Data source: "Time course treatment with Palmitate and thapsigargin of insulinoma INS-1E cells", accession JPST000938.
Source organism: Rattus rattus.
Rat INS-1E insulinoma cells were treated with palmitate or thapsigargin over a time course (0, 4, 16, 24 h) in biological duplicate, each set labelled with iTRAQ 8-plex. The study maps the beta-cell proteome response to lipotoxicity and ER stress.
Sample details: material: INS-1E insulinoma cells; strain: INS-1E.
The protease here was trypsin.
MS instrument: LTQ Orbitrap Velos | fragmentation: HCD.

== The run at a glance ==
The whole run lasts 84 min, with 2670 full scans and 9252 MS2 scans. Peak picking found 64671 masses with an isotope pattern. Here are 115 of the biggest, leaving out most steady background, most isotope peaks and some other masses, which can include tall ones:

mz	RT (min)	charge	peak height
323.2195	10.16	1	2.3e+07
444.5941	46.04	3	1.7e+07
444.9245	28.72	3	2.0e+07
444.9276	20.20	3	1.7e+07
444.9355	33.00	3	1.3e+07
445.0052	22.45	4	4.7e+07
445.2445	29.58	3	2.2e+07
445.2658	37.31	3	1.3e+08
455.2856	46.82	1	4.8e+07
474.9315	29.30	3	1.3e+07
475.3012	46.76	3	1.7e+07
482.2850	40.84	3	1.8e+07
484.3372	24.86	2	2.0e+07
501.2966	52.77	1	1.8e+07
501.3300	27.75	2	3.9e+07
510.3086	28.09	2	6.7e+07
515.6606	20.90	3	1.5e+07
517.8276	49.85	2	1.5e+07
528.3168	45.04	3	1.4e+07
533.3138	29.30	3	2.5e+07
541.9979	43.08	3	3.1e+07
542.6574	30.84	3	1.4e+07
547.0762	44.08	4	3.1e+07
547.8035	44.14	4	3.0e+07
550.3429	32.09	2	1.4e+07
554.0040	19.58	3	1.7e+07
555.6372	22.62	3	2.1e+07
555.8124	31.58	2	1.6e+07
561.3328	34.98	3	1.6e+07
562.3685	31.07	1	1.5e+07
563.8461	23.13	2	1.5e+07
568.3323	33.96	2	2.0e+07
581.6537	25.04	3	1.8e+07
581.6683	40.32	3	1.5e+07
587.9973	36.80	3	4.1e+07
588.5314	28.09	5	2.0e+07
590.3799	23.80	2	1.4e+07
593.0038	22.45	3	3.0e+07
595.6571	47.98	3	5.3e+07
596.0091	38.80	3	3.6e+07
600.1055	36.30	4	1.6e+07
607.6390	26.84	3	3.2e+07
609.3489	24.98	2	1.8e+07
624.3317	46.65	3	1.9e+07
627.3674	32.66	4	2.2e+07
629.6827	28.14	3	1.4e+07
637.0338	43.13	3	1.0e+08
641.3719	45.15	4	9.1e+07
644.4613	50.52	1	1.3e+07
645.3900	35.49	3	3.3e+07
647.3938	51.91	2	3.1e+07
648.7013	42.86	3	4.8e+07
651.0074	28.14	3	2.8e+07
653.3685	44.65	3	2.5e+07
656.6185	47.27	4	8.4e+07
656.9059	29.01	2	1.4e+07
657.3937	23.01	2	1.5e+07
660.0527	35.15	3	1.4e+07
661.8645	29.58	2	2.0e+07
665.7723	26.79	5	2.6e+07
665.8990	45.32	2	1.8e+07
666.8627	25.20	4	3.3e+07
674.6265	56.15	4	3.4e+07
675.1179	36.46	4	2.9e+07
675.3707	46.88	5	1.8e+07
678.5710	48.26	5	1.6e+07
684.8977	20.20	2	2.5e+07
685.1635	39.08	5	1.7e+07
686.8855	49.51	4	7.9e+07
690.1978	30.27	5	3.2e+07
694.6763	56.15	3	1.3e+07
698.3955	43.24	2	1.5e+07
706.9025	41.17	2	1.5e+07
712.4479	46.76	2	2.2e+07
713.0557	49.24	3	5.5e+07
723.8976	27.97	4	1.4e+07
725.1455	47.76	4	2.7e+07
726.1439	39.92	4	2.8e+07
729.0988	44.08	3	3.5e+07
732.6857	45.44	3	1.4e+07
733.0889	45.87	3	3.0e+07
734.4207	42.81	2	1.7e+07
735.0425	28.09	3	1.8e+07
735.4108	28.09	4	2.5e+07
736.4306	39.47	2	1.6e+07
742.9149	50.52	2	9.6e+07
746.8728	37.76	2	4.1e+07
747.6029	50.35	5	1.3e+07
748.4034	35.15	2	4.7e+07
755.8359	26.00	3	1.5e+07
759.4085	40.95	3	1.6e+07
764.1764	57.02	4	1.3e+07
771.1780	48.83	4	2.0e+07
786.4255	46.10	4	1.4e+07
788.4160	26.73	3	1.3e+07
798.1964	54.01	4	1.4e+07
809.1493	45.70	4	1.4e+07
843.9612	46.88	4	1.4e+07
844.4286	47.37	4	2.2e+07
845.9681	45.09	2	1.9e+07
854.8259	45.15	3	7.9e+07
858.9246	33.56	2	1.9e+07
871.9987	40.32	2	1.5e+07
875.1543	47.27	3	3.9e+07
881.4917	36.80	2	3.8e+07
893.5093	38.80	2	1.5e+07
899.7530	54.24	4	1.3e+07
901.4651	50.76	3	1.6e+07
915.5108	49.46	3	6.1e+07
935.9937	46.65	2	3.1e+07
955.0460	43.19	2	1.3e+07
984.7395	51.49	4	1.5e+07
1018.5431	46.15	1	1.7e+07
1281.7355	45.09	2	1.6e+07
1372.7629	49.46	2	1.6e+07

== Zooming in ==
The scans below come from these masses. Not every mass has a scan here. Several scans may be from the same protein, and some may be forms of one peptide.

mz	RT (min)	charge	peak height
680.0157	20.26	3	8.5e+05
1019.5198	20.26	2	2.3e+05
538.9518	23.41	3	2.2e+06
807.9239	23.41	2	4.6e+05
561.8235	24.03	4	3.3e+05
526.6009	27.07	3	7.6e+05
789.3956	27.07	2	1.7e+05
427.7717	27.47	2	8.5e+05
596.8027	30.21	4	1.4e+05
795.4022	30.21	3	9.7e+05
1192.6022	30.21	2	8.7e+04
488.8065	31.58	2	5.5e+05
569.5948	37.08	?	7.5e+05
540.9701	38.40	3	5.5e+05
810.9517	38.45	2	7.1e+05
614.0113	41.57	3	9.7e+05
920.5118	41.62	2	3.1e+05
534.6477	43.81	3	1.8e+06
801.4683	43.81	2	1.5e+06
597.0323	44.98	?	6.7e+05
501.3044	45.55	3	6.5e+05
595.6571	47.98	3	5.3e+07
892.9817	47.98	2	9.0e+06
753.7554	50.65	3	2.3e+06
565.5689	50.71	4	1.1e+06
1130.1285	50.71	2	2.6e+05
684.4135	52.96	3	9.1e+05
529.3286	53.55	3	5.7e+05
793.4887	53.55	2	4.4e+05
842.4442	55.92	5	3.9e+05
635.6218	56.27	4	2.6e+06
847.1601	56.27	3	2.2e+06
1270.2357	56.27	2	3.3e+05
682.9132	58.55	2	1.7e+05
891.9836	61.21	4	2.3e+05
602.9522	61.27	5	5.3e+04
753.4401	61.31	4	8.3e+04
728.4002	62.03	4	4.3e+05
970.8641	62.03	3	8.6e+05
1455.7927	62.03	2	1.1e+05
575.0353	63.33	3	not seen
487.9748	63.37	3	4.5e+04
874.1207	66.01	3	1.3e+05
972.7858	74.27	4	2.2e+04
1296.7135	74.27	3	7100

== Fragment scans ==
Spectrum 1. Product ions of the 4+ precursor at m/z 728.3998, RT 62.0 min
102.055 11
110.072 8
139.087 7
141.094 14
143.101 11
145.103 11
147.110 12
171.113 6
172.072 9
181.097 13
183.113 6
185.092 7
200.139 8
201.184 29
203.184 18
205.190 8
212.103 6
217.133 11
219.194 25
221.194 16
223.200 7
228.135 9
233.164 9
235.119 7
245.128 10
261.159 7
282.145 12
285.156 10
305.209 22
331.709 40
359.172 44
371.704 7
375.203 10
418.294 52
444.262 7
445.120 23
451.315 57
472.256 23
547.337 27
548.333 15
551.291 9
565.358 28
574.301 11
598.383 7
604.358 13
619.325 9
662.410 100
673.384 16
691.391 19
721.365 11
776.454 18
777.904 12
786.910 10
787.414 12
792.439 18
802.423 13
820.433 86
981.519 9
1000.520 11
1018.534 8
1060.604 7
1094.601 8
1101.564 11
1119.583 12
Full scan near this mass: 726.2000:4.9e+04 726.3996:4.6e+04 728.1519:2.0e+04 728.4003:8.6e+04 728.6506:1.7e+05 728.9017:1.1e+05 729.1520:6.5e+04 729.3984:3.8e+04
What it could be:
  (+304.21)-IEGSEPTTPFNLFIGNLNPNK(+304.21) - confident
Protein: Nucleolin (Ncl, P13383, Rattus norvegicus)
Fragment annotation: 102.055 = imm(E), 171.113 = internal IG, 172.072 = internal GN, 200.139 = internal NL-CO, 212.103 = internal NP, 217.133 = internal PF-CO, 228.135 = internal NL, 233.164 = internal LF-CO, 245.128 = internal PF, 261.159 = internal LF, 285.156 = internal IGN, 305.209 = whole tag, 331.709 = y3++, 359.172 = internal PFN, 375.203 = internal FNL, 418.294 = b1, 451.315 = y1, 472.256 = internal PFNL, 547.337 = b2, 548.333 = y2-NH3, 565.358 = y2, 604.358 = b3, 619.325 = internal PFNLF, 662.410 = y3, 673.384 = b4-H2O, 691.391 = b4, 776.454 = y4, 792.439 = a5, 802.423 = b5-H2O, 820.433 = b5, 1000.520 = b7-H2O, 1018.534 = b7, 1060.604 = y7, 1101.564 = b8-H2O, 1119.583 = b8

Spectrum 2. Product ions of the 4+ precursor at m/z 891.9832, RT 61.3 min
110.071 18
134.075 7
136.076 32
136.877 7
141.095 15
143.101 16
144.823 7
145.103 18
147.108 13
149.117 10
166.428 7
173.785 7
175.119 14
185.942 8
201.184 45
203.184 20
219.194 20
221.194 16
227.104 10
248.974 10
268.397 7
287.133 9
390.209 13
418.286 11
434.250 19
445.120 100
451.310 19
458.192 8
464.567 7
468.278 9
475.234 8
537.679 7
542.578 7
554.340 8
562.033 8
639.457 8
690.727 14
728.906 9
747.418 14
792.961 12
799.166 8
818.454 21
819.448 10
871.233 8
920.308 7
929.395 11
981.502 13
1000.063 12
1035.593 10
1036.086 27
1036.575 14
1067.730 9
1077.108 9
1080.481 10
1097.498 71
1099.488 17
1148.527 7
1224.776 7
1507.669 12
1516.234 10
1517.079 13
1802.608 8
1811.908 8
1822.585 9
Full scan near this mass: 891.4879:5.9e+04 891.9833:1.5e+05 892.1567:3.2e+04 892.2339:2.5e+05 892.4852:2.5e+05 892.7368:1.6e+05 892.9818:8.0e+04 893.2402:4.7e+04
What it could be:
  (+304.21)-EIAEAYLGK(+304.21)TVTNAVVTVPAYFNDSQR - fairly confident
Protein: Heat shock cognate 71 kDa protein (Hspa8, P63018, Rattus norvegicus)
Fragment annotation: 136.076 = imm(Y), 175.119 = y1, 287.133 = internal TNA, 390.209 = y3, 434.250 = b1, 747.418 = b4, 818.454 = b5, 819.448 = b5 isotope, 929.395 = y7, 981.502 = b6, 1000.063 = b13++, 1035.593 = b14++, 1080.481 = y9-NH3, 1097.498 = y9

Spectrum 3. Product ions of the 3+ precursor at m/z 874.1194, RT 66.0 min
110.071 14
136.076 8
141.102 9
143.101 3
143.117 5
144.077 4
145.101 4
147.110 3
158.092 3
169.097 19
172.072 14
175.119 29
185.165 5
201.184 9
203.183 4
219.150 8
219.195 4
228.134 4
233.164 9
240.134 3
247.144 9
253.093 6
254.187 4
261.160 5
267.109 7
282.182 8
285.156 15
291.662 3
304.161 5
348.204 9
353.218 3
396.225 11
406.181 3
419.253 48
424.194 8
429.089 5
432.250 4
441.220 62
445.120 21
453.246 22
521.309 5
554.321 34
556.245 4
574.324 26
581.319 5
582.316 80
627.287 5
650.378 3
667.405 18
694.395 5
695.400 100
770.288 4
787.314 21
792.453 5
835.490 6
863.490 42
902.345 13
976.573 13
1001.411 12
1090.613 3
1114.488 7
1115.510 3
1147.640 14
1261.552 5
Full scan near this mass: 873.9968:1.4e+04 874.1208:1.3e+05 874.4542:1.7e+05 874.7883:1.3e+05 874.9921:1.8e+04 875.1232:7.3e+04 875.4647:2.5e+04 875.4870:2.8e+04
What it could be:
  (+304.21)-NYLPAINGIVFLVDC(+57.02)ADHER - confident
Protein: Small COPII coat GTPase SAR1B (Sar1b, Q5HZY2, Rattus norvegicus)
Fragment annotation: 110.071 = imm(H), 136.076 = imm(Y), 141.102 = internal PA-CO, 144.077 = internal NG-CO, 158.092 = y1-NH3, 169.097 = internal PA, 172.072 = internal NG, 175.119 = y1, 219.150 = internal VF-CO, 228.134 = internal IN, 233.164 = internal FL-CO, 247.144 = internal VF, 253.093 = internal DH, 261.160 = internal FL, 267.109 = internal HE, 282.182 = internal LPA, 285.156 = internal ING, 304.161 = y2, 396.225 = internal PAIN, 419.253 = b1, 424.194 = y3-NH3, 441.220 = y3, 453.246 = internal PAING, 554.321 = a2, 556.245 = y4, 582.316 = b2, 627.287 = y5, 667.405 = a3, 695.400 = b3, 770.288 = y6-NH3, 787.314 = y6, 792.453 = b4, 835.490 = a5, 863.490 = b5, 902.345 = y7, 976.573 = b6, 1001.411 = y8, 1090.613 = b7, 1114.488 = y9, 1147.640 = b8, 1261.552 = y10

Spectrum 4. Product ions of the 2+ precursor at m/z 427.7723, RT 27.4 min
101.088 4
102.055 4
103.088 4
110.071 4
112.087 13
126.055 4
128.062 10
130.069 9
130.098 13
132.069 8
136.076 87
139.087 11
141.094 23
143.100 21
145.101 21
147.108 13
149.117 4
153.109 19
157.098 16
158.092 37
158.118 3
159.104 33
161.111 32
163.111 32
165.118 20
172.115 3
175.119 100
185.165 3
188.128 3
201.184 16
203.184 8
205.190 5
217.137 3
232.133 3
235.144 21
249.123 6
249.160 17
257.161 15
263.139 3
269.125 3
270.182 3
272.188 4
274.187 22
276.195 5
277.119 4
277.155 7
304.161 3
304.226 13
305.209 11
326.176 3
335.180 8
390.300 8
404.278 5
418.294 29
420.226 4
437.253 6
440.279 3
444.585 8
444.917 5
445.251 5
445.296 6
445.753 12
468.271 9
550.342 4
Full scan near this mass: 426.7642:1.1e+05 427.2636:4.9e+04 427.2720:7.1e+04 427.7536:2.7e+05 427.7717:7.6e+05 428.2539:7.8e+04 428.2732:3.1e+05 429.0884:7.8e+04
What it could be: unidentified

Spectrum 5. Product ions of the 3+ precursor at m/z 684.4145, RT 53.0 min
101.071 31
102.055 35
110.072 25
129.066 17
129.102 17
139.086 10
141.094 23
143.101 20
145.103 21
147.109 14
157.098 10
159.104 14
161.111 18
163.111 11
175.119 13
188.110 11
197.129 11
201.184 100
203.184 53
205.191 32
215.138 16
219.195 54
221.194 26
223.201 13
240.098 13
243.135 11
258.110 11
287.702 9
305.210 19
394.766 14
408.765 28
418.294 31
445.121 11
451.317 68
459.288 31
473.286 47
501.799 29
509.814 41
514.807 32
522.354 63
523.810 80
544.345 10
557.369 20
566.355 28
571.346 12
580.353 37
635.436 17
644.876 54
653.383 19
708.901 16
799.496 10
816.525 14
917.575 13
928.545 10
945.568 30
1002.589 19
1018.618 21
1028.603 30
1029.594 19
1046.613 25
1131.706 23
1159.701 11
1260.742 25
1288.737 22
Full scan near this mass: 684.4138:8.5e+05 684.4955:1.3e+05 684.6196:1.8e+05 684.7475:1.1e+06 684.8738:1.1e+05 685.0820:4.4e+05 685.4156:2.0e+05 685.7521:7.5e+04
What it could be:
  (+304.21)-IRLEETLEQLAK(+304.21) - confident
Protein: Oxysterol-binding protein (Osbp, D4A9D8, Rattus norvegicus)
Fragment annotation: 101.071 = imm(Q), 102.055 = imm(E), 197.129 = internal TL-H2O, 215.138 = internal TL, 240.098 = internal EQ-H2O, 243.135 = internal LE, 258.110 = internal EQ, 287.702 = b2++, 305.210 = whole tag, 408.765 = b4++, 418.294 = b1, 451.317 = y1, 473.286 = b5++, 514.807 = b6-H2O++, 522.354 = y2, 523.810 = b6++, 557.369 = b2-NH3, 571.346 = b7-H2O++, 580.353 = b7++, 635.436 = y3, 644.876 = b8++, 708.901 = b9++, 799.496 = b4-NH3, 816.525 = b4, 917.575 = a5, 928.545 = b5-NH3, 945.568 = b5, 1018.618 = a6, 1028.603 = b6-H2O, 1029.594 = b6-NH3, 1046.613 = b6, 1131.706 = a7, 1159.701 = b7, 1260.742 = a8, 1288.737 = b8

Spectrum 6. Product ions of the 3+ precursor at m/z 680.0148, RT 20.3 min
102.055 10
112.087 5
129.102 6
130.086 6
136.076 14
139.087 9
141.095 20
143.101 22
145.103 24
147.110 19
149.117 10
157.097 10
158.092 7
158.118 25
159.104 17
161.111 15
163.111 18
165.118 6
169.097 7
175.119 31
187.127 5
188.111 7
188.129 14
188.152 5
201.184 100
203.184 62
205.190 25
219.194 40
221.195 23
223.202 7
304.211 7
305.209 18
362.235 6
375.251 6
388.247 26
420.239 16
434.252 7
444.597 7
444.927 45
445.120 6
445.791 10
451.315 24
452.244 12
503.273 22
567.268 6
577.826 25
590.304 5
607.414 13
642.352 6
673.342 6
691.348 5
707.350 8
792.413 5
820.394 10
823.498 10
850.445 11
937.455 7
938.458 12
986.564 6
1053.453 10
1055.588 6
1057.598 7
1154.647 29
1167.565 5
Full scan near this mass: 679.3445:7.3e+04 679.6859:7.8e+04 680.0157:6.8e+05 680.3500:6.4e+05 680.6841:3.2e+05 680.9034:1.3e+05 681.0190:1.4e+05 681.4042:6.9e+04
What it could be:
  (+304.21)-M(+15.99)DSTEPAYSEK(+304.21)R - confident
Protein: Elongation factor 1-alpha 2 (Eef1a2, P62632, Rattus norvegicus)
Fragment annotation: 102.055 = imm(E), 112.087 = imm(R-NH3), 136.076 = imm(Y), 158.092 = y1-NH3, 175.119 = y1, 304.211 = y2++, 305.209 = whole tag, 452.244 = b1, 503.273 = b2-CH4SO, 567.268 = b2, 577.826 = y7++, 590.304 = b3-CH4SO, 607.414 = y2, 642.352 = y8++, 691.348 = b4-CH4SO, 820.394 = b5-CH4SO, 823.498 = y4, 986.564 = y5, 1057.598 = y6, 1154.647 = y7

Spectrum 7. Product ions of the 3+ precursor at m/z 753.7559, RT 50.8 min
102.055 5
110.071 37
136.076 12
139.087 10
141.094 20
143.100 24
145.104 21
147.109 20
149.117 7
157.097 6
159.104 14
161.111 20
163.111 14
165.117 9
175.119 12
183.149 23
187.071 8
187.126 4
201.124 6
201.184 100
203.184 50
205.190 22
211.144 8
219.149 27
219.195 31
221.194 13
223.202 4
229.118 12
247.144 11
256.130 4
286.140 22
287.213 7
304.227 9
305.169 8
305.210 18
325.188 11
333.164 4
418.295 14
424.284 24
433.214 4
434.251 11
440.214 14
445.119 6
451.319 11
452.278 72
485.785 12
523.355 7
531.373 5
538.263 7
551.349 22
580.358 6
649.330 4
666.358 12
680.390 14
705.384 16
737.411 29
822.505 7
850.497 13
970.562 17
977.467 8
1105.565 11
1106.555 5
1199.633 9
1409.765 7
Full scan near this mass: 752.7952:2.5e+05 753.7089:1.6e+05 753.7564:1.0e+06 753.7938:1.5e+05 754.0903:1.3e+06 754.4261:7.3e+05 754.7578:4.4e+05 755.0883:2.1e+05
What it could be:
  (+304.21)-FVEGLPINDFSREK(+304.21) - confident
Protein: Malate dehydrogenase, cytoplasmic (Mdh1, O88989, Rattus norvegicus)
Fragment annotation: 102.055 = imm(E), 286.140 = internal VEG, 305.210 = whole tag, 325.188 = internal PIN, 424.284 = a1, 440.214 = internal PIND, 451.319 = y1, 452.278 = b1, 485.785 = y5++, 523.355 = a2, 551.349 = b2, 580.358 = y2, 680.390 = b3, 705.384 = y9++, 737.411 = b4, 822.505 = a5, 850.497 = b5, 970.562 = y5, 1199.633 = y7, 1409.765 = y9

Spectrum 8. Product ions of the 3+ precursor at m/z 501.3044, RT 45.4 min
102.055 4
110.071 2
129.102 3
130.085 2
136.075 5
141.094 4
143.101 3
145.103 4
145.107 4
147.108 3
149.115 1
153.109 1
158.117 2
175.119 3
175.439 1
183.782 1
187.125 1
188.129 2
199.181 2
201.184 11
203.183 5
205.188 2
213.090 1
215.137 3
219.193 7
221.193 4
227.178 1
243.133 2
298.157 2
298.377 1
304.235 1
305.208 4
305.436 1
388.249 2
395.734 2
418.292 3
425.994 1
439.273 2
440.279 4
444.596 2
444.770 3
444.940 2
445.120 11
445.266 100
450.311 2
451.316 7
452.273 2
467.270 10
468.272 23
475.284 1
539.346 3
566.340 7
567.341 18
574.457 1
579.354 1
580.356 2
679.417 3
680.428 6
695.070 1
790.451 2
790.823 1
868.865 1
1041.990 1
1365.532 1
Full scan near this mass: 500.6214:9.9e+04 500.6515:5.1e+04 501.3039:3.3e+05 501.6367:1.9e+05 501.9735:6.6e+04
What it could be: no peptide assigned

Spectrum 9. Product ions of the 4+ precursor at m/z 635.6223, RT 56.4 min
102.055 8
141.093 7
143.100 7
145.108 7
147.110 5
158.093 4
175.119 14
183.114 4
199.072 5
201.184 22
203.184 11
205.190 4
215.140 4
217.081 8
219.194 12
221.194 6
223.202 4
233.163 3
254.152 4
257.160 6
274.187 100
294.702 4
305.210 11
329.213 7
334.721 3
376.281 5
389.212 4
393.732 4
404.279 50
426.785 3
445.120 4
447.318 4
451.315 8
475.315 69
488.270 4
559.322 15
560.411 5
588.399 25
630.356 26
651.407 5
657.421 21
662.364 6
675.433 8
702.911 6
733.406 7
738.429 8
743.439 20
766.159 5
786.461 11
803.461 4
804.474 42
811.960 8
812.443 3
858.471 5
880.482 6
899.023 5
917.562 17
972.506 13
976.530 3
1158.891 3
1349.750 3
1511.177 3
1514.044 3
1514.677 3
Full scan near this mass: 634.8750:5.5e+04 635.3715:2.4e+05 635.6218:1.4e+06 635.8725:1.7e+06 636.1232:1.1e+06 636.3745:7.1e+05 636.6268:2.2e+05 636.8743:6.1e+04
What it could be:
  (+304.21)-VAISELFAK(+304.21)NDLAAVDVR - confident
Protein: Nucleolin (Ncl, P13383, Rattus norvegicus)
Fragment annotation: 102.055 = imm(E), 158.093 = y1-NH3, 175.119 = y1, 199.072 = internal SE-H2O, 217.081 = internal SE, 257.160 = y2-NH3, 274.187 = y2, 305.210 = whole tag, 376.281 = a1, 389.212 = y3, 404.279 = b1, 447.318 = a2, 475.315 = b2, 488.270 = y4, 559.322 = y5, 560.411 = a3, 588.399 = b3, 630.356 = y6, 651.407 = internal FAK(+304.21), 657.421 = b4-H2O, 675.433 = b4, 702.911 = y10++, 733.406 = internal AK(+304.21)ND, 738.429 = y11++, 743.439 = y7, 786.461 = b5-H2O, 803.461 = y12-NH3++, 804.474 = b5, 811.960 = y12++, 858.471 = y8, 899.023 = b11++, 917.562 = b6, 972.506 = y9, 976.530 = y15++

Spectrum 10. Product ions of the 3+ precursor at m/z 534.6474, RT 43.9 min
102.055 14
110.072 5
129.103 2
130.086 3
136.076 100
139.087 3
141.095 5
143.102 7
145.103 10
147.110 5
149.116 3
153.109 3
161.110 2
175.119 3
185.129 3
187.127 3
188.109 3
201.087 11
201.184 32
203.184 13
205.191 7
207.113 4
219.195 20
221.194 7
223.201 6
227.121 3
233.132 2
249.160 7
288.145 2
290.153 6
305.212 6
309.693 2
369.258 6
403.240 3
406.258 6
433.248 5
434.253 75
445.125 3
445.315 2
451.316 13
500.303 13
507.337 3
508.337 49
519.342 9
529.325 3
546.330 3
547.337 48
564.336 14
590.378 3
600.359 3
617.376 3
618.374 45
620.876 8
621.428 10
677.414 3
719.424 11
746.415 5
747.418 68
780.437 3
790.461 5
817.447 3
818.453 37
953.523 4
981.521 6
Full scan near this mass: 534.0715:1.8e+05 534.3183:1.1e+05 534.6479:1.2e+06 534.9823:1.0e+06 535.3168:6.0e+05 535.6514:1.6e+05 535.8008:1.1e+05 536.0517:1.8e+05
Against scan 2, the neutral mass is about 1962.98 Da lighter. Recurring here: scan 2's b1, b4, b5 and b6.
What it could be:
  (+304.21)-EIAEAYLGK(+304.21) - confident
Protein: Heat shock cognate 71 kDa protein (Hspa8, P63018, Rattus norvegicus)
Fragment annotation: 102.055 = imm(E), 136.076 = imm(Y), 185.129 = internal IA, 201.087 = internal AE, 305.212 = whole tag, 406.258 = a1, 434.253 = b1, 451.316 = y1, 508.337 = y2, 519.342 = a2, 529.325 = b2-H2O, 547.337 = b2, 590.378 = a3, 600.359 = b3-H2O, 618.374 = b3, 719.424 = a4, 747.418 = b4, 790.461 = a5, 818.453 = b5, 953.523 = a6, 981.521 = b6

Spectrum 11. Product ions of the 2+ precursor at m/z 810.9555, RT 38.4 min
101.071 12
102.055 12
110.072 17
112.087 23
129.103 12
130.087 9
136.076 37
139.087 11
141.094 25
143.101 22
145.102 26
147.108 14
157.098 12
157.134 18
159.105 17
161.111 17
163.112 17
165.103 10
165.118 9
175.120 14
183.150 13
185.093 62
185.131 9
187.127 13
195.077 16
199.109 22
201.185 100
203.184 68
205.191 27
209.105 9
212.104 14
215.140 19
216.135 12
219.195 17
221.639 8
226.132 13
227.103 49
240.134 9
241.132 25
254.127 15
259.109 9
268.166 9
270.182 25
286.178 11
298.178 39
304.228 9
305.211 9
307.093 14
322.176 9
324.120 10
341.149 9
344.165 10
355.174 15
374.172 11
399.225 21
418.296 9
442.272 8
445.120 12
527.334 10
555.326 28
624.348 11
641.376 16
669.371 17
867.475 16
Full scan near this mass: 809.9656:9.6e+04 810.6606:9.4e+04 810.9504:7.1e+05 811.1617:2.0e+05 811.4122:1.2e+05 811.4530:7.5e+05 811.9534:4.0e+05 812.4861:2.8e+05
What it could be:
  (+42.01)-AALTRNPEFQK(+304.21) - confident
Protein: Glucose-6-phosphate isomerase (Gpi, Q6P6V0, Rattus norvegicus)
Fragment annotation: 101.071 = imm(Q), 102.055 = imm(E), 112.087 = imm(R-NH3), 157.098 = a2, 185.093 = b2, 270.182 = a3, 298.178 = b3, 305.211 = whole tag, 399.225 = b4, 527.334 = a5, 555.326 = b5, 641.376 = a6, 669.371 = b6

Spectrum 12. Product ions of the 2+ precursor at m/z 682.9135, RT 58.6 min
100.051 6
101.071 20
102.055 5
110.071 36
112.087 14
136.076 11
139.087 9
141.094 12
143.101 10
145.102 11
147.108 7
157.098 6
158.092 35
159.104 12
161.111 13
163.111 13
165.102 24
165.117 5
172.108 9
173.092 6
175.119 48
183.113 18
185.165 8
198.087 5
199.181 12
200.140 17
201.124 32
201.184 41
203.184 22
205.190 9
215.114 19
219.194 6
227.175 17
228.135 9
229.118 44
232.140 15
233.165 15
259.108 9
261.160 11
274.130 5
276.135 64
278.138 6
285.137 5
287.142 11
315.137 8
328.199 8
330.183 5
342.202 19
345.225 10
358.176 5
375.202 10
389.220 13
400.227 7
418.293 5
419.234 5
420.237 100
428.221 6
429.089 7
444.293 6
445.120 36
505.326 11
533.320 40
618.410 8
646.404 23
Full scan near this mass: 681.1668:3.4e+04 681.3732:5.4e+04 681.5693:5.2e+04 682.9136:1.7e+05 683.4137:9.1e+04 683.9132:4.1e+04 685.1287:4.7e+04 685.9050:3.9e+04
What it could be:
  (+304.21)-DLLFQVLGR - confident
Protein: Phenylalanine--tRNA ligase beta subunit (Farsb, Q68FT7, Rattus norvegicus)
Fragment annotation: 101.071 = imm(Q), 112.087 = imm(R-NH3), 158.092 = y1-NH3, 175.119 = y1, 215.114 = y2-NH3, 232.140 = y2, 328.199 = y3-NH3, 345.225 = y3, 375.202 = internal FQV, 389.220 = internal LFQ, 420.237 = b1, 444.293 = y4, 505.326 = a2, 533.320 = b2, 618.410 = a3, 646.404 = b3

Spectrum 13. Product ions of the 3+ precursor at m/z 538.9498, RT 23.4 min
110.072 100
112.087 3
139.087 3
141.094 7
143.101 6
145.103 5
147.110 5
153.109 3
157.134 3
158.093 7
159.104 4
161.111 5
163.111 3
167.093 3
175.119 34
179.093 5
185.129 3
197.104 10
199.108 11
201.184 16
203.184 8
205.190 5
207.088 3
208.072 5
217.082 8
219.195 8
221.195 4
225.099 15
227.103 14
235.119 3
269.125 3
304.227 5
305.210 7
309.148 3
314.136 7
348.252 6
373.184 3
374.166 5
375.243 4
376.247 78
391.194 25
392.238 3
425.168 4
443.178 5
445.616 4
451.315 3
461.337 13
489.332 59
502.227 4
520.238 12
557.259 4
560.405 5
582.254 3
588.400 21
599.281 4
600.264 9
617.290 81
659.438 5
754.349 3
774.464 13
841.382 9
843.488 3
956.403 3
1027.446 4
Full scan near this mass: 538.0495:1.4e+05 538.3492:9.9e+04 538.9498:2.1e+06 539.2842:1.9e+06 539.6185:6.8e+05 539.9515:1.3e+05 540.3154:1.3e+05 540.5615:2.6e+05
What it could be:
  (+304.21)-ALVADSHPESER - confident
Protein: Spectrin beta chain (Sptbn1, A6JQC5, Rattus norvegicus)
Fragment annotation: 110.072 = imm(H), 112.087 = imm(R-NH3), 158.093 = y1-NH3, 175.119 = y1, 197.104 = internal SH-CO, 199.108 = internal PE-CO, 207.088 = internal SH-H2O, 217.082 = internal ES, 225.099 = internal SH, 227.103 = internal PE, 235.119 = internal HP, 305.210 = whole tag, 309.148 = y5++, 314.136 = internal PES, 348.252 = a1, 373.184 = y3-H2O, 374.166 = y3-NH3, 376.247 = b1, 391.194 = y3, 443.178 = internal PESE, 461.337 = a2, 489.332 = b2, 502.227 = y4-H2O, 520.238 = y4, 560.405 = a3, 588.400 = b3, 599.281 = y5-H2O, 600.264 = y5-NH3, 617.290 = y5, 659.438 = b4, 754.349 = y6, 774.464 = b5, 841.382 = y7, 843.488 = b6-H2O, 956.403 = y8, 1027.446 = y9

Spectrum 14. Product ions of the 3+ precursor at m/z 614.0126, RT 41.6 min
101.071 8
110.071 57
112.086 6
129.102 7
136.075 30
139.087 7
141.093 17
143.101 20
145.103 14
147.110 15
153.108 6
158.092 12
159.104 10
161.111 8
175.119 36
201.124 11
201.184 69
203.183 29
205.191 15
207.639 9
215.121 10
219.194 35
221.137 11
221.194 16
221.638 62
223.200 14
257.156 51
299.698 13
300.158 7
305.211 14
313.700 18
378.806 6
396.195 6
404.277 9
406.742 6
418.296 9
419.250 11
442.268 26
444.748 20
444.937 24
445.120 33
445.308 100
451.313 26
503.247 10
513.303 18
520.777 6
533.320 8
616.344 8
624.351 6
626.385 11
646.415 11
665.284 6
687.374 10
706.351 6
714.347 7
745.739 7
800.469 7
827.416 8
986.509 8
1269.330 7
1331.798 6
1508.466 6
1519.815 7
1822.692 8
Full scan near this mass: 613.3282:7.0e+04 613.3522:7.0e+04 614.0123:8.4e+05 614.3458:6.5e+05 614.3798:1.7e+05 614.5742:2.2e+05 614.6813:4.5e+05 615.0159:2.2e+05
What it could be:
  (+304.21)-HALVEADIAIQAER - confident
Protein: Spectrin beta chain (Sptbn1, A6JQC5, Rattus norvegicus)
Fragment annotation: 101.071 = imm(Q), 110.071 = imm(H), 112.086 = imm(R-NH3), 158.092 = y1-NH3, 175.119 = y1, 221.638 = b1++, 257.156 = b2++, 300.158 = y5-NH3++, 305.211 = whole tag, 313.700 = b3++, 442.268 = b1, 503.247 = y4, 513.303 = b2, 520.777 = b7++, 616.344 = y5, 626.385 = b3, 687.374 = y6, 800.469 = y7, 986.509 = y9, 1519.815 = b12-NH3

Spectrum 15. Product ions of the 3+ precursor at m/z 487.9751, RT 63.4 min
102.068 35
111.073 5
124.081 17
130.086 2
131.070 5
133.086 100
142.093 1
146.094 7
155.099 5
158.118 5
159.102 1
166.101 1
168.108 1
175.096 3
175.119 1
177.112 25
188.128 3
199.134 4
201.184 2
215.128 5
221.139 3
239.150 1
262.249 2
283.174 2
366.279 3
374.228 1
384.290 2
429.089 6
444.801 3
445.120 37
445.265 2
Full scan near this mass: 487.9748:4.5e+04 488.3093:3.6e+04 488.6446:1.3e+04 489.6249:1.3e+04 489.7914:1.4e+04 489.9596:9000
What it could be: unidentified

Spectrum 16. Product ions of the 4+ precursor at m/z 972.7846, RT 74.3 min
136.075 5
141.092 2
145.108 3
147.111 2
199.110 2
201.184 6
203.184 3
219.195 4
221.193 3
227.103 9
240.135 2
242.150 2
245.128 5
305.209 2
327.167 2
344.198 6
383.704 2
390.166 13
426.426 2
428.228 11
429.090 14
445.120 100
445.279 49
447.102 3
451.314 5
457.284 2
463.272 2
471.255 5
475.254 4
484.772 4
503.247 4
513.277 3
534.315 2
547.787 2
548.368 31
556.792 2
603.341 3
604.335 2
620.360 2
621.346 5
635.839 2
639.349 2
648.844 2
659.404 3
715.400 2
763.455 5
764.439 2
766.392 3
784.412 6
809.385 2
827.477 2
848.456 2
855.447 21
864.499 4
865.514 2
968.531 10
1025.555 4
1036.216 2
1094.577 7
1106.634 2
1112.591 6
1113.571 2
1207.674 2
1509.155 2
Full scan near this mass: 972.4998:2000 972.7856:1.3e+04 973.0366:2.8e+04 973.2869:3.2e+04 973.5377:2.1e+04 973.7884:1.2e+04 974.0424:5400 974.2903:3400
What it could be:
  (+304.21)-SAASYALGSISVGNLPEYLPFVLQEITSQPK(+304.21) - fairly confident
Protein: Cullin-associated NEDD8-dissociated protein 1 (Cand1, P97536, Rattus norvegicus)
Fragment annotation: 136.075 = imm(Y), 199.110 = internal PE-CO, 227.103 = internal PE, 242.150 = internal LQ, 245.128 = internal PF, 305.209 = whole tag, 344.198 = internal PFV, 390.166 = internal PEY, 451.314 = y1, 457.284 = internal LPFV, 463.272 = b2, 503.247 = internal LPEY, 534.315 = b3, 548.368 = y2, 603.341 = b4-H2O, 604.335 = b4-H2O isotope, 621.346 = b4, 659.404 = y3-NH3, 715.400 = y10-NH3++, 763.455 = y4, 766.392 = b5-H2O, 784.412 = b5, 855.447 = b6, 864.499 = y5, 865.514 = y5 isotope, 968.531 = b7, 1025.555 = b8, 1094.577 = b9-H2O, 1106.634 = y7, 1112.591 = b9, 1207.674 = b10-H2O

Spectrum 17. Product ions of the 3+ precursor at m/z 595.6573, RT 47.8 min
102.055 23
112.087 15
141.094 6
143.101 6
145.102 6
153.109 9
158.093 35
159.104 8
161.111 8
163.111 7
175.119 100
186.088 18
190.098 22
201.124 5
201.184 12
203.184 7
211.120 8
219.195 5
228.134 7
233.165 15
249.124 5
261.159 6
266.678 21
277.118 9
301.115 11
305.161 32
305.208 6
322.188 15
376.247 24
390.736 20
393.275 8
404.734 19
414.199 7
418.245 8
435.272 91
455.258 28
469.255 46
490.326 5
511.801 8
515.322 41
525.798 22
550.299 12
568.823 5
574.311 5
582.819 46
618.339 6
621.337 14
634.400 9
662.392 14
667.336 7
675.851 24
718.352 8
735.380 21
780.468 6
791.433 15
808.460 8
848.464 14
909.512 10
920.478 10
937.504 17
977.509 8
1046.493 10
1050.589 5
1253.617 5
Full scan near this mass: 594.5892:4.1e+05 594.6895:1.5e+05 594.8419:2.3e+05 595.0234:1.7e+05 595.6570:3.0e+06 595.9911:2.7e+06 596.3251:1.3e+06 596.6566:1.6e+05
What it could be:
  (+304.21)-ARFEELNADLFR - confident
Protein: Heat shock cognate 71 kDa protein (Hspa8, P63018, Rattus norvegicus) (or a close relative)
Fragment annotation: 102.055 = imm(E), 112.087 = imm(R-NH3), 158.093 = y1-NH3, 175.119 = y1, 186.088 = internal NA, 228.134 = internal LN, 233.165 = internal LF-CO, 249.124 = internal FE-CO, 261.159 = internal LF, 266.678 = b2++, 277.118 = internal FE, 301.115 = internal NAD, 305.161 = y2-NH3, 305.208 = whole tag, 322.188 = y2, 376.247 = b1, 404.734 = b4++, 414.199 = internal LNAD, 418.245 = y3-NH3, 435.272 = y3, 469.255 = b5++, 515.322 = b2-NH3, 525.798 = b6++, 550.299 = y4, 574.311 = b7-NH3++, 582.819 = b7++, 618.339 = b8++, 621.337 = y5, 662.392 = b3-NH3, 667.336 = b9-NH3++, 675.851 = b9++, 718.352 = y6-NH3, 735.380 = y6, 780.468 = a4, 791.433 = b4-NH3, 808.460 = b4, 848.464 = y7, 909.512 = a5, 920.478 = b5-NH3, 937.504 = b5, 977.509 = y8, 1050.589 = b6, 1253.617 = y10

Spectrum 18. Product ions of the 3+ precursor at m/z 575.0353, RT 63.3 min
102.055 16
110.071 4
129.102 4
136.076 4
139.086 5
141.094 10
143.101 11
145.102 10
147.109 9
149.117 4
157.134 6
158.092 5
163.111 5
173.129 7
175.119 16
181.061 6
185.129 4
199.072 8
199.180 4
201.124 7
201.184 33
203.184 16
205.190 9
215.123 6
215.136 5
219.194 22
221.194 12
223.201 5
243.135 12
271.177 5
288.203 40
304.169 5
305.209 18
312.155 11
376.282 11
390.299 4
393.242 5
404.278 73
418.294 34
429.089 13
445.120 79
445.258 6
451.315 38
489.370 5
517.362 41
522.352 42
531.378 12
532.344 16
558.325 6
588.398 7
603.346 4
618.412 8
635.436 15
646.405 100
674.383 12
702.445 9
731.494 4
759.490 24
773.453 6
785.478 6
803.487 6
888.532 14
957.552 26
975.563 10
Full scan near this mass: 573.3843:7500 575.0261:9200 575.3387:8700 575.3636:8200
What it could be:
  (+304.21)-VLELESLLAK(+304.21) - confident
Protein: Hamartin (Tsc1, Q9Z136, Rattus norvegicus)
Fragment annotation: 102.055 = imm(E), 157.134 = internal LA-CO, 173.129 = internal SL-CO, 185.129 = internal LA, 201.124 = internal SL, 215.136 = internal LE-CO, 243.135 = internal LE, 305.209 = whole tag, 376.282 = a1, 404.278 = b1, 451.315 = y1, 489.370 = a2, 517.362 = b2, 522.352 = y2, 618.412 = a3, 635.436 = y3, 646.405 = b3, 731.494 = y4-NH3, 759.490 = b4, 888.532 = b5, 957.552 = b6-H2O, 975.563 = b6

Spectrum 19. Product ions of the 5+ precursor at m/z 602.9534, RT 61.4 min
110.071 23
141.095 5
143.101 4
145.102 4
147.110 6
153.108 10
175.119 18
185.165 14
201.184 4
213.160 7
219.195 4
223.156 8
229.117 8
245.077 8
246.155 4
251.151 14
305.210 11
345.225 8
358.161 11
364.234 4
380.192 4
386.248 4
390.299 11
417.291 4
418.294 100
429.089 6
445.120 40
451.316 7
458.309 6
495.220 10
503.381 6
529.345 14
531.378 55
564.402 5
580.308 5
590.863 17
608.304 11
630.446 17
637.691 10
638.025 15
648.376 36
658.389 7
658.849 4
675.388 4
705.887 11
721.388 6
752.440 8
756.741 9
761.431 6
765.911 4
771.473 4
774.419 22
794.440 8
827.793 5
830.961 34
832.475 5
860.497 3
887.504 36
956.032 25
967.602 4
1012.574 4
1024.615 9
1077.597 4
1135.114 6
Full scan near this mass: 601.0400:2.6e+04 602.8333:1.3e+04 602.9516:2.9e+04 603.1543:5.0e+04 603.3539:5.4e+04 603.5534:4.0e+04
What it could be:
  (+304.21)-LIVLDEIHLLHDDRGPVLEALVAR - confident
Protein: U5 small nuclear ribonucleoprotein 200 kDa helicase (Snrnp200, F1LNJ2, Rattus norvegicus)
Fragment annotation: 110.071 = imm(H), 175.119 = y1, 185.165 = internal IV-CO, 213.160 = internal IV, 223.156 = internal IH-CO, 229.117 = internal LD, 245.077 = internal DE, 246.155 = y2, 251.151 = internal IH, 305.210 = whole tag, 345.225 = y3, 358.161 = internal LDE, 364.234 = internal IHL, 380.192 = internal EIH, 390.299 = a1, 418.294 = b1, 458.309 = y4, 495.220 = internal DEIH, 503.381 = a2, 529.345 = y5, 531.378 = b2, 590.863 = y11++, 630.446 = b3, 637.691 = y17+++, 638.025 = y17+++ isotope, 648.376 = y12++, 658.389 = y6, 675.388 = y18+++, 705.887 = y13++, 756.741 = y20+++, 765.911 = y14-NH3++, 771.473 = y7, 774.419 = y14++, 794.440 = y21+++, 830.961 = y15++, 887.504 = y16++, 956.032 = y17++, 967.602 = y9, 1012.574 = y18++, 1024.615 = y10

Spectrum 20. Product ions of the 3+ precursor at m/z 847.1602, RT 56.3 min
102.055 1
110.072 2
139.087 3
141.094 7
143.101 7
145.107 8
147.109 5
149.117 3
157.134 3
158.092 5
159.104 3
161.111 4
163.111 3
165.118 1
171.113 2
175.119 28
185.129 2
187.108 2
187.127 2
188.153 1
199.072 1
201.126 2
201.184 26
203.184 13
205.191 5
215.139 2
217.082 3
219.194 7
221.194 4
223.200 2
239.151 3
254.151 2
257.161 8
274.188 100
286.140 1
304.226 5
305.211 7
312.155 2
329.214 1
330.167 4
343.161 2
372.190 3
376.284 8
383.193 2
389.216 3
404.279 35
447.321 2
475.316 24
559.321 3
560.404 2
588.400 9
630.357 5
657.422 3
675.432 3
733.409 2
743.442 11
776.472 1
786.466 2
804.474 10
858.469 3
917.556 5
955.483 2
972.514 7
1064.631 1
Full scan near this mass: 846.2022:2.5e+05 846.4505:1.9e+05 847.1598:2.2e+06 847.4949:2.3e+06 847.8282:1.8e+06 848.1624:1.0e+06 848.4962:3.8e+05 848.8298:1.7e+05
Same neutral mass as scan 9, in a different charge state and at about the same time. Recurring here: that scan's y1, y2, y3, y5, y6, y7, y8 and y9.
What it could be:
  (+304.21)-VAISELFAK(+304.21)NDLAAVDVR - confident
Protein: Nucleolin (Ncl, P13383, Rattus norvegicus)
Fragment annotation: 102.055 = imm(E), 157.134 = internal AI-CO, 158.092 = y1-NH3, 171.113 = internal AV, 175.119 = y1, 185.129 = internal AI, 199.072 = internal SE-H2O, 201.126 = internal IS, 217.082 = internal SE, 257.161 = y2-NH3, 274.188 = y2, 286.140 = internal AVD, 305.211 = whole tag, 312.155 = internal ISE-H2O, 330.167 = internal ISE, 343.161 = internal NDL, 372.190 = y3-NH3, 376.284 = a1, 389.216 = y3, 404.279 = b1, 447.321 = a2, 475.316 = b2, 559.321 = y5, 560.404 = a3, 588.400 = b3, 630.357 = y6, 657.422 = b4-H2O, 675.432 = b4, 733.409 = internal AK(+304.21)ND, 743.442 = y7, 776.472 = a5, 786.466 = b5-H2O, 804.474 = b5, 858.469 = y8, 917.556 = b6, 955.483 = y9-NH3, 972.514 = y9, 1064.631 = b7

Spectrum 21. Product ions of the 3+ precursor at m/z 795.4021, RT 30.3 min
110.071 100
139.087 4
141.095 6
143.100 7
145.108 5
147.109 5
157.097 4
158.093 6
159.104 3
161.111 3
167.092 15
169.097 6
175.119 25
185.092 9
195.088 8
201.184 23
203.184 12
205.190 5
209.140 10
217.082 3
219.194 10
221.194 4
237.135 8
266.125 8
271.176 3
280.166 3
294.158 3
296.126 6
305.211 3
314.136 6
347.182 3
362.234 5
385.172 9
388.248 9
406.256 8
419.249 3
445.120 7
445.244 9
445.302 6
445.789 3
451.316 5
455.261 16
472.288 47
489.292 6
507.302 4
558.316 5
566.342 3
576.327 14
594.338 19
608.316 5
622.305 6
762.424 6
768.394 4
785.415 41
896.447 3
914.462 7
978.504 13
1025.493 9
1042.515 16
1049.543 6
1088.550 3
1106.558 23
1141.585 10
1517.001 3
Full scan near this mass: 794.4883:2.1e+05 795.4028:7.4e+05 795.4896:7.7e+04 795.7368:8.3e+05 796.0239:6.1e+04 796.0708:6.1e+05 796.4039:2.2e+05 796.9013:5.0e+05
What it could be:
  (+304.21)-TTSPATDAGHVQEPSEPSLR - confident
Protein: Aminoacyl tRNA synthase complex-interacting multifunctional protein 2 (Aimp2, Q32PX2, Rattus norvegicus)
Fragment annotation: 110.071 = imm(H), 157.097 = internal SP-CO, 158.093 = y1-NH3, 167.092 = internal GH-CO, 169.097 = internal PA, 175.119 = y1, 185.092 = internal SP, 195.088 = internal GH, 209.140 = internal HV-CO, 217.082 = internal TD, 237.135 = internal HV, 266.125 = internal AGH, 271.176 = y2-NH3, 294.158 = internal GHV, 296.126 = internal EPS-H2O, 305.211 = whole tag, 314.136 = internal EPS, 385.172 = internal PATD, 406.256 = b1, 455.261 = y4-NH3, 472.288 = y4, 489.292 = b2-H2O, 507.302 = b2, 566.342 = a3, 576.327 = b3-H2O, 594.338 = b3, 622.305 = b10++, 762.424 = b5, 768.394 = y7-NH3, 785.415 = y7, 896.447 = y8-H2O, 914.462 = y8, 978.504 = b7, 1025.493 = y9-NH3, 1042.515 = y9, 1049.543 = b8, 1088.550 = b9-H2O, 1106.558 = b9, 1141.585 = y10

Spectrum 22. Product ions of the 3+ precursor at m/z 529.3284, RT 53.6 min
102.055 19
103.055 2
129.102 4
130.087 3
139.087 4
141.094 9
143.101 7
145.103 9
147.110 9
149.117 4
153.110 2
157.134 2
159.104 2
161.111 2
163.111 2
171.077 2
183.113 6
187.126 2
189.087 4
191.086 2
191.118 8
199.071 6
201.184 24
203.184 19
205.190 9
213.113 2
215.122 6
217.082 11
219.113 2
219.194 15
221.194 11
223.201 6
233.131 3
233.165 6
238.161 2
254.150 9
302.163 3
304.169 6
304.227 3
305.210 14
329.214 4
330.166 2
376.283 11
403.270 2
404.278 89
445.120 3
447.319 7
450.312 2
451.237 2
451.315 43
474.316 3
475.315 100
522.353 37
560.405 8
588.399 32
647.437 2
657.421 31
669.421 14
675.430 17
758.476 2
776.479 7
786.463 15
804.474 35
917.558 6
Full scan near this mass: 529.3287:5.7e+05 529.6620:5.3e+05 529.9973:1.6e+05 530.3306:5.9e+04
Against scan 20, this peptide measures about 953.50 Da lighter. The peaks in common include that scan's b1, b2, b3, b4, b5 and b6.
What it could be:
  (+304.21)-VAISELFAK(+304.21) - confident
Protein: Nucleolin (Ncl, P13383, Rattus norvegicus)
Fragment annotation: 102.055 = imm(E), 189.087 = internal SE-CO, 191.118 = internal FA-CO, 199.071 = internal SE-H2O, 217.082 = internal SE, 219.113 = internal FA, 305.210 = whole tag, 330.166 = internal ISE, 376.283 = a1, 404.278 = b1, 447.319 = a2, 451.315 = y1, 475.315 = b2, 522.353 = y2, 560.405 = a3, 588.399 = b3, 647.437 = a4, 657.421 = b4-H2O, 669.421 = y3, 675.430 = b4, 776.479 = a5, 786.463 = b5-H2O, 804.474 = b5, 917.558 = b6

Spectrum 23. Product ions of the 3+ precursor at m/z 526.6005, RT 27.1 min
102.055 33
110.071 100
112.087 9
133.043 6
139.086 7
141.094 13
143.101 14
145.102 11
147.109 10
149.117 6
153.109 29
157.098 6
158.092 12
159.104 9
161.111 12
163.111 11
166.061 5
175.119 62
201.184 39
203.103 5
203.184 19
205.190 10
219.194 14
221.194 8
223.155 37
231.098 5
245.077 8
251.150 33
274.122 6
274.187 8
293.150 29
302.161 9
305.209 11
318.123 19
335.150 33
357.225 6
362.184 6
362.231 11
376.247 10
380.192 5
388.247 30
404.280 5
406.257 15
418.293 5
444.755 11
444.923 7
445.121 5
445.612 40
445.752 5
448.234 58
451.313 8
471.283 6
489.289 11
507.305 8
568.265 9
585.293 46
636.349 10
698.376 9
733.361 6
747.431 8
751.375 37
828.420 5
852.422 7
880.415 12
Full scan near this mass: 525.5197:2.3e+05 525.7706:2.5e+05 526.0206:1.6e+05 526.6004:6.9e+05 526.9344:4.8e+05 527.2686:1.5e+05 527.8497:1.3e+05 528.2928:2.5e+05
What it could be:
  (+304.21)-TTEDEIHIC(+57.02)R - confident
Protein: Low-density lipoprotein receptor (Ldlr, P35952, Rattus norvegicus)
Fragment annotation: 102.055 = imm(E), 110.071 = imm(H), 112.087 = imm(R-NH3), 133.043 = imm(C(cam)), 158.092 = y1-NH3, 175.119 = y1, 203.103 = internal TE-CO, 223.155 = internal IH-CO, 231.098 = internal TE, 245.077 = internal ED, 251.150 = internal IH, 274.122 = internal IC(+57.02), 293.150 = y4++, 305.209 = whole tag, 318.123 = y2-NH3, 335.150 = y2, 362.184 = internal EIH-H2O, 380.192 = internal EIH, 406.257 = b1, 448.234 = y3, 507.305 = b2, 568.265 = y4-NH3, 585.293 = y4, 636.349 = b3, 698.376 = y5, 733.361 = b4-H2O, 751.375 = b4, 852.422 = a5, 880.415 = b5

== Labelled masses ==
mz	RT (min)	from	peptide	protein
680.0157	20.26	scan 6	(+304.21)-M(+15.99)DSTEPAYSEK(+304.21)R	Eef1a2
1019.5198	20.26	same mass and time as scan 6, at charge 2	(+304.21)-M(+15.99)DSTEPAYSEK(+304.21)R	Eef1a2
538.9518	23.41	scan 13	(+304.21)-ALVADSHPESER	Sptbn1
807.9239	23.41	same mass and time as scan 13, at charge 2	(+304.21)-ALVADSHPESER	Sptbn1
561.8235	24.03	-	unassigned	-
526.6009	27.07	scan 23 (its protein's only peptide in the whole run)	(+304.21)-TTEDEIHIC(+57.02)R	Ldlr (rests on one peptide)
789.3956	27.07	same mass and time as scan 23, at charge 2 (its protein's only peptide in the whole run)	(+304.21)-TTEDEIHIC(+57.02)R	Ldlr (rests on one peptide)
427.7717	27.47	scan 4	unassigned	-
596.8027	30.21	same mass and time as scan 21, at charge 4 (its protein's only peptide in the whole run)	(+304.21)-TTSPATDAGHVQEPSEPSLR	Aimp2 (rests on one peptide)
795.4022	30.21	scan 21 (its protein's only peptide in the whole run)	(+304.21)-TTSPATDAGHVQEPSEPSLR	Aimp2 (rests on one peptide)
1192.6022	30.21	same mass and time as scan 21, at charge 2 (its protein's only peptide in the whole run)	(+304.21)-TTSPATDAGHVQEPSEPSLR	Aimp2 (rests on one peptide)
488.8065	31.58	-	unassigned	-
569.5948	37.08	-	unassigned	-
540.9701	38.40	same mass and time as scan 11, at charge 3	(+42.01)-AALTRNPEFQK(+304.21)	Gpi
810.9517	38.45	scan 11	(+42.01)-AALTRNPEFQK(+304.21)	Gpi
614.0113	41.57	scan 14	(+304.21)-HALVEADIAIQAER	Sptbn1
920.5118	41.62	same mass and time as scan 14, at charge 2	(+304.21)-HALVEADIAIQAER	Sptbn1
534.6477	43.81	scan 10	(+304.21)-EIAEAYLGK(+304.21)	Hspa8
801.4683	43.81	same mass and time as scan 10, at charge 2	(+304.21)-EIAEAYLGK(+304.21)	Hspa8
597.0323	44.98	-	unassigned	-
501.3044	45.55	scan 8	unassigned	-
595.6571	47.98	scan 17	(+304.21)-ARFEELNADLFR	Hspa8 (or a close relative)
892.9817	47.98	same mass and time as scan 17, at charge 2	(+304.21)-ARFEELNADLFR	Hspa8 (or a close relative)
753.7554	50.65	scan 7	(+304.21)-FVEGLPINDFSREK(+304.21)	Mdh1
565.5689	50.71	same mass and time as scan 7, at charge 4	(+304.21)-FVEGLPINDFSREK(+304.21)	Mdh1
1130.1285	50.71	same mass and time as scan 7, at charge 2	(+304.21)-FVEGLPINDFSREK(+304.21)	Mdh1
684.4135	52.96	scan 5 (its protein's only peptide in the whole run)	(+304.21)-IRLEETLEQLAK(+304.21)	Osbp (rests on one peptide)
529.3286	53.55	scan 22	(+304.21)-VAISELFAK(+304.21)	Ncl
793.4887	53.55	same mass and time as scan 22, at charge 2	(+304.21)-VAISELFAK(+304.21)	Ncl
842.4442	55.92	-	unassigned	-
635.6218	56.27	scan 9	(+304.21)-VAISELFAK(+304.21)NDLAAVDVR	Ncl
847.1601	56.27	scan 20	(+304.21)-VAISELFAK(+304.21)NDLAAVDVR	Ncl
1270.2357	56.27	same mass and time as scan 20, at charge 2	(+304.21)-VAISELFAK(+304.21)NDLAAVDVR	Ncl
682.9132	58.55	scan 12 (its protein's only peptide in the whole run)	(+304.21)-DLLFQVLGR	Farsb (rests on one peptide)
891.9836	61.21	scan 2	(+304.21)-EIAEAYLGK(+304.21)TVTNAVVTVPAYFNDSQR	Hspa8
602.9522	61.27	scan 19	(+304.21)-LIVLDEIHLLHDDRGPVLEALVAR	Snrnp200
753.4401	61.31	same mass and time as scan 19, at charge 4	(+304.21)-LIVLDEIHLLHDDRGPVLEALVAR	Snrnp200
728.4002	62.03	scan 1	(+304.21)-IEGSEPTTPFNLFIGNLNPNK(+304.21)	Ncl
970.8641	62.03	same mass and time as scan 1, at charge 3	(+304.21)-IEGSEPTTPFNLFIGNLNPNK(+304.21)	Ncl
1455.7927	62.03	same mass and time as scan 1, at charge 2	(+304.21)-IEGSEPTTPFNLFIGNLNPNK(+304.21)	Ncl
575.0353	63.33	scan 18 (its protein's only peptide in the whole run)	(+304.21)-VLELESLLAK(+304.21)	Tsc1 (rests on one peptide)
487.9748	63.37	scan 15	unassigned	-
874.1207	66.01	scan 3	(+304.21)-NYLPAINGIVFLVDC(+57.02)ADHER	Sar1b
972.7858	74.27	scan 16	(+304.21)-SAASYALGSISVGNLPEYLPFVLQEITSQPK(+304.21)	Cand1
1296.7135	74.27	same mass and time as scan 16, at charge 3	(+304.21)-SAASYALGSISVGNLPEYLPFVLQEITSQPK(+304.21)	Cand1

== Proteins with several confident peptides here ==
- Scans 1, 9, 20 and 22: 3 peptides of Nucleolin (Ncl, P13383, Rattus norvegicus). These scans cover residues 302-322 and 329-346 of its 713 residues.
- Scans 2, 10 and 17: 3 peptides of Heat shock cognate 71 kDa protein (Hspa8, P63018, Rattus norvegicus). These scans cover residues 129-155 and 300-311 of its 646 residues. 1 of the peptides could also come from a close relative.
- Scans 13 and 14: 2 peptides of Spectrin beta chain (Sptbn1, A6JQC5, Rattus norvegicus). These scans cover residues 570-583 and 1657-1668 of its 2363 residues.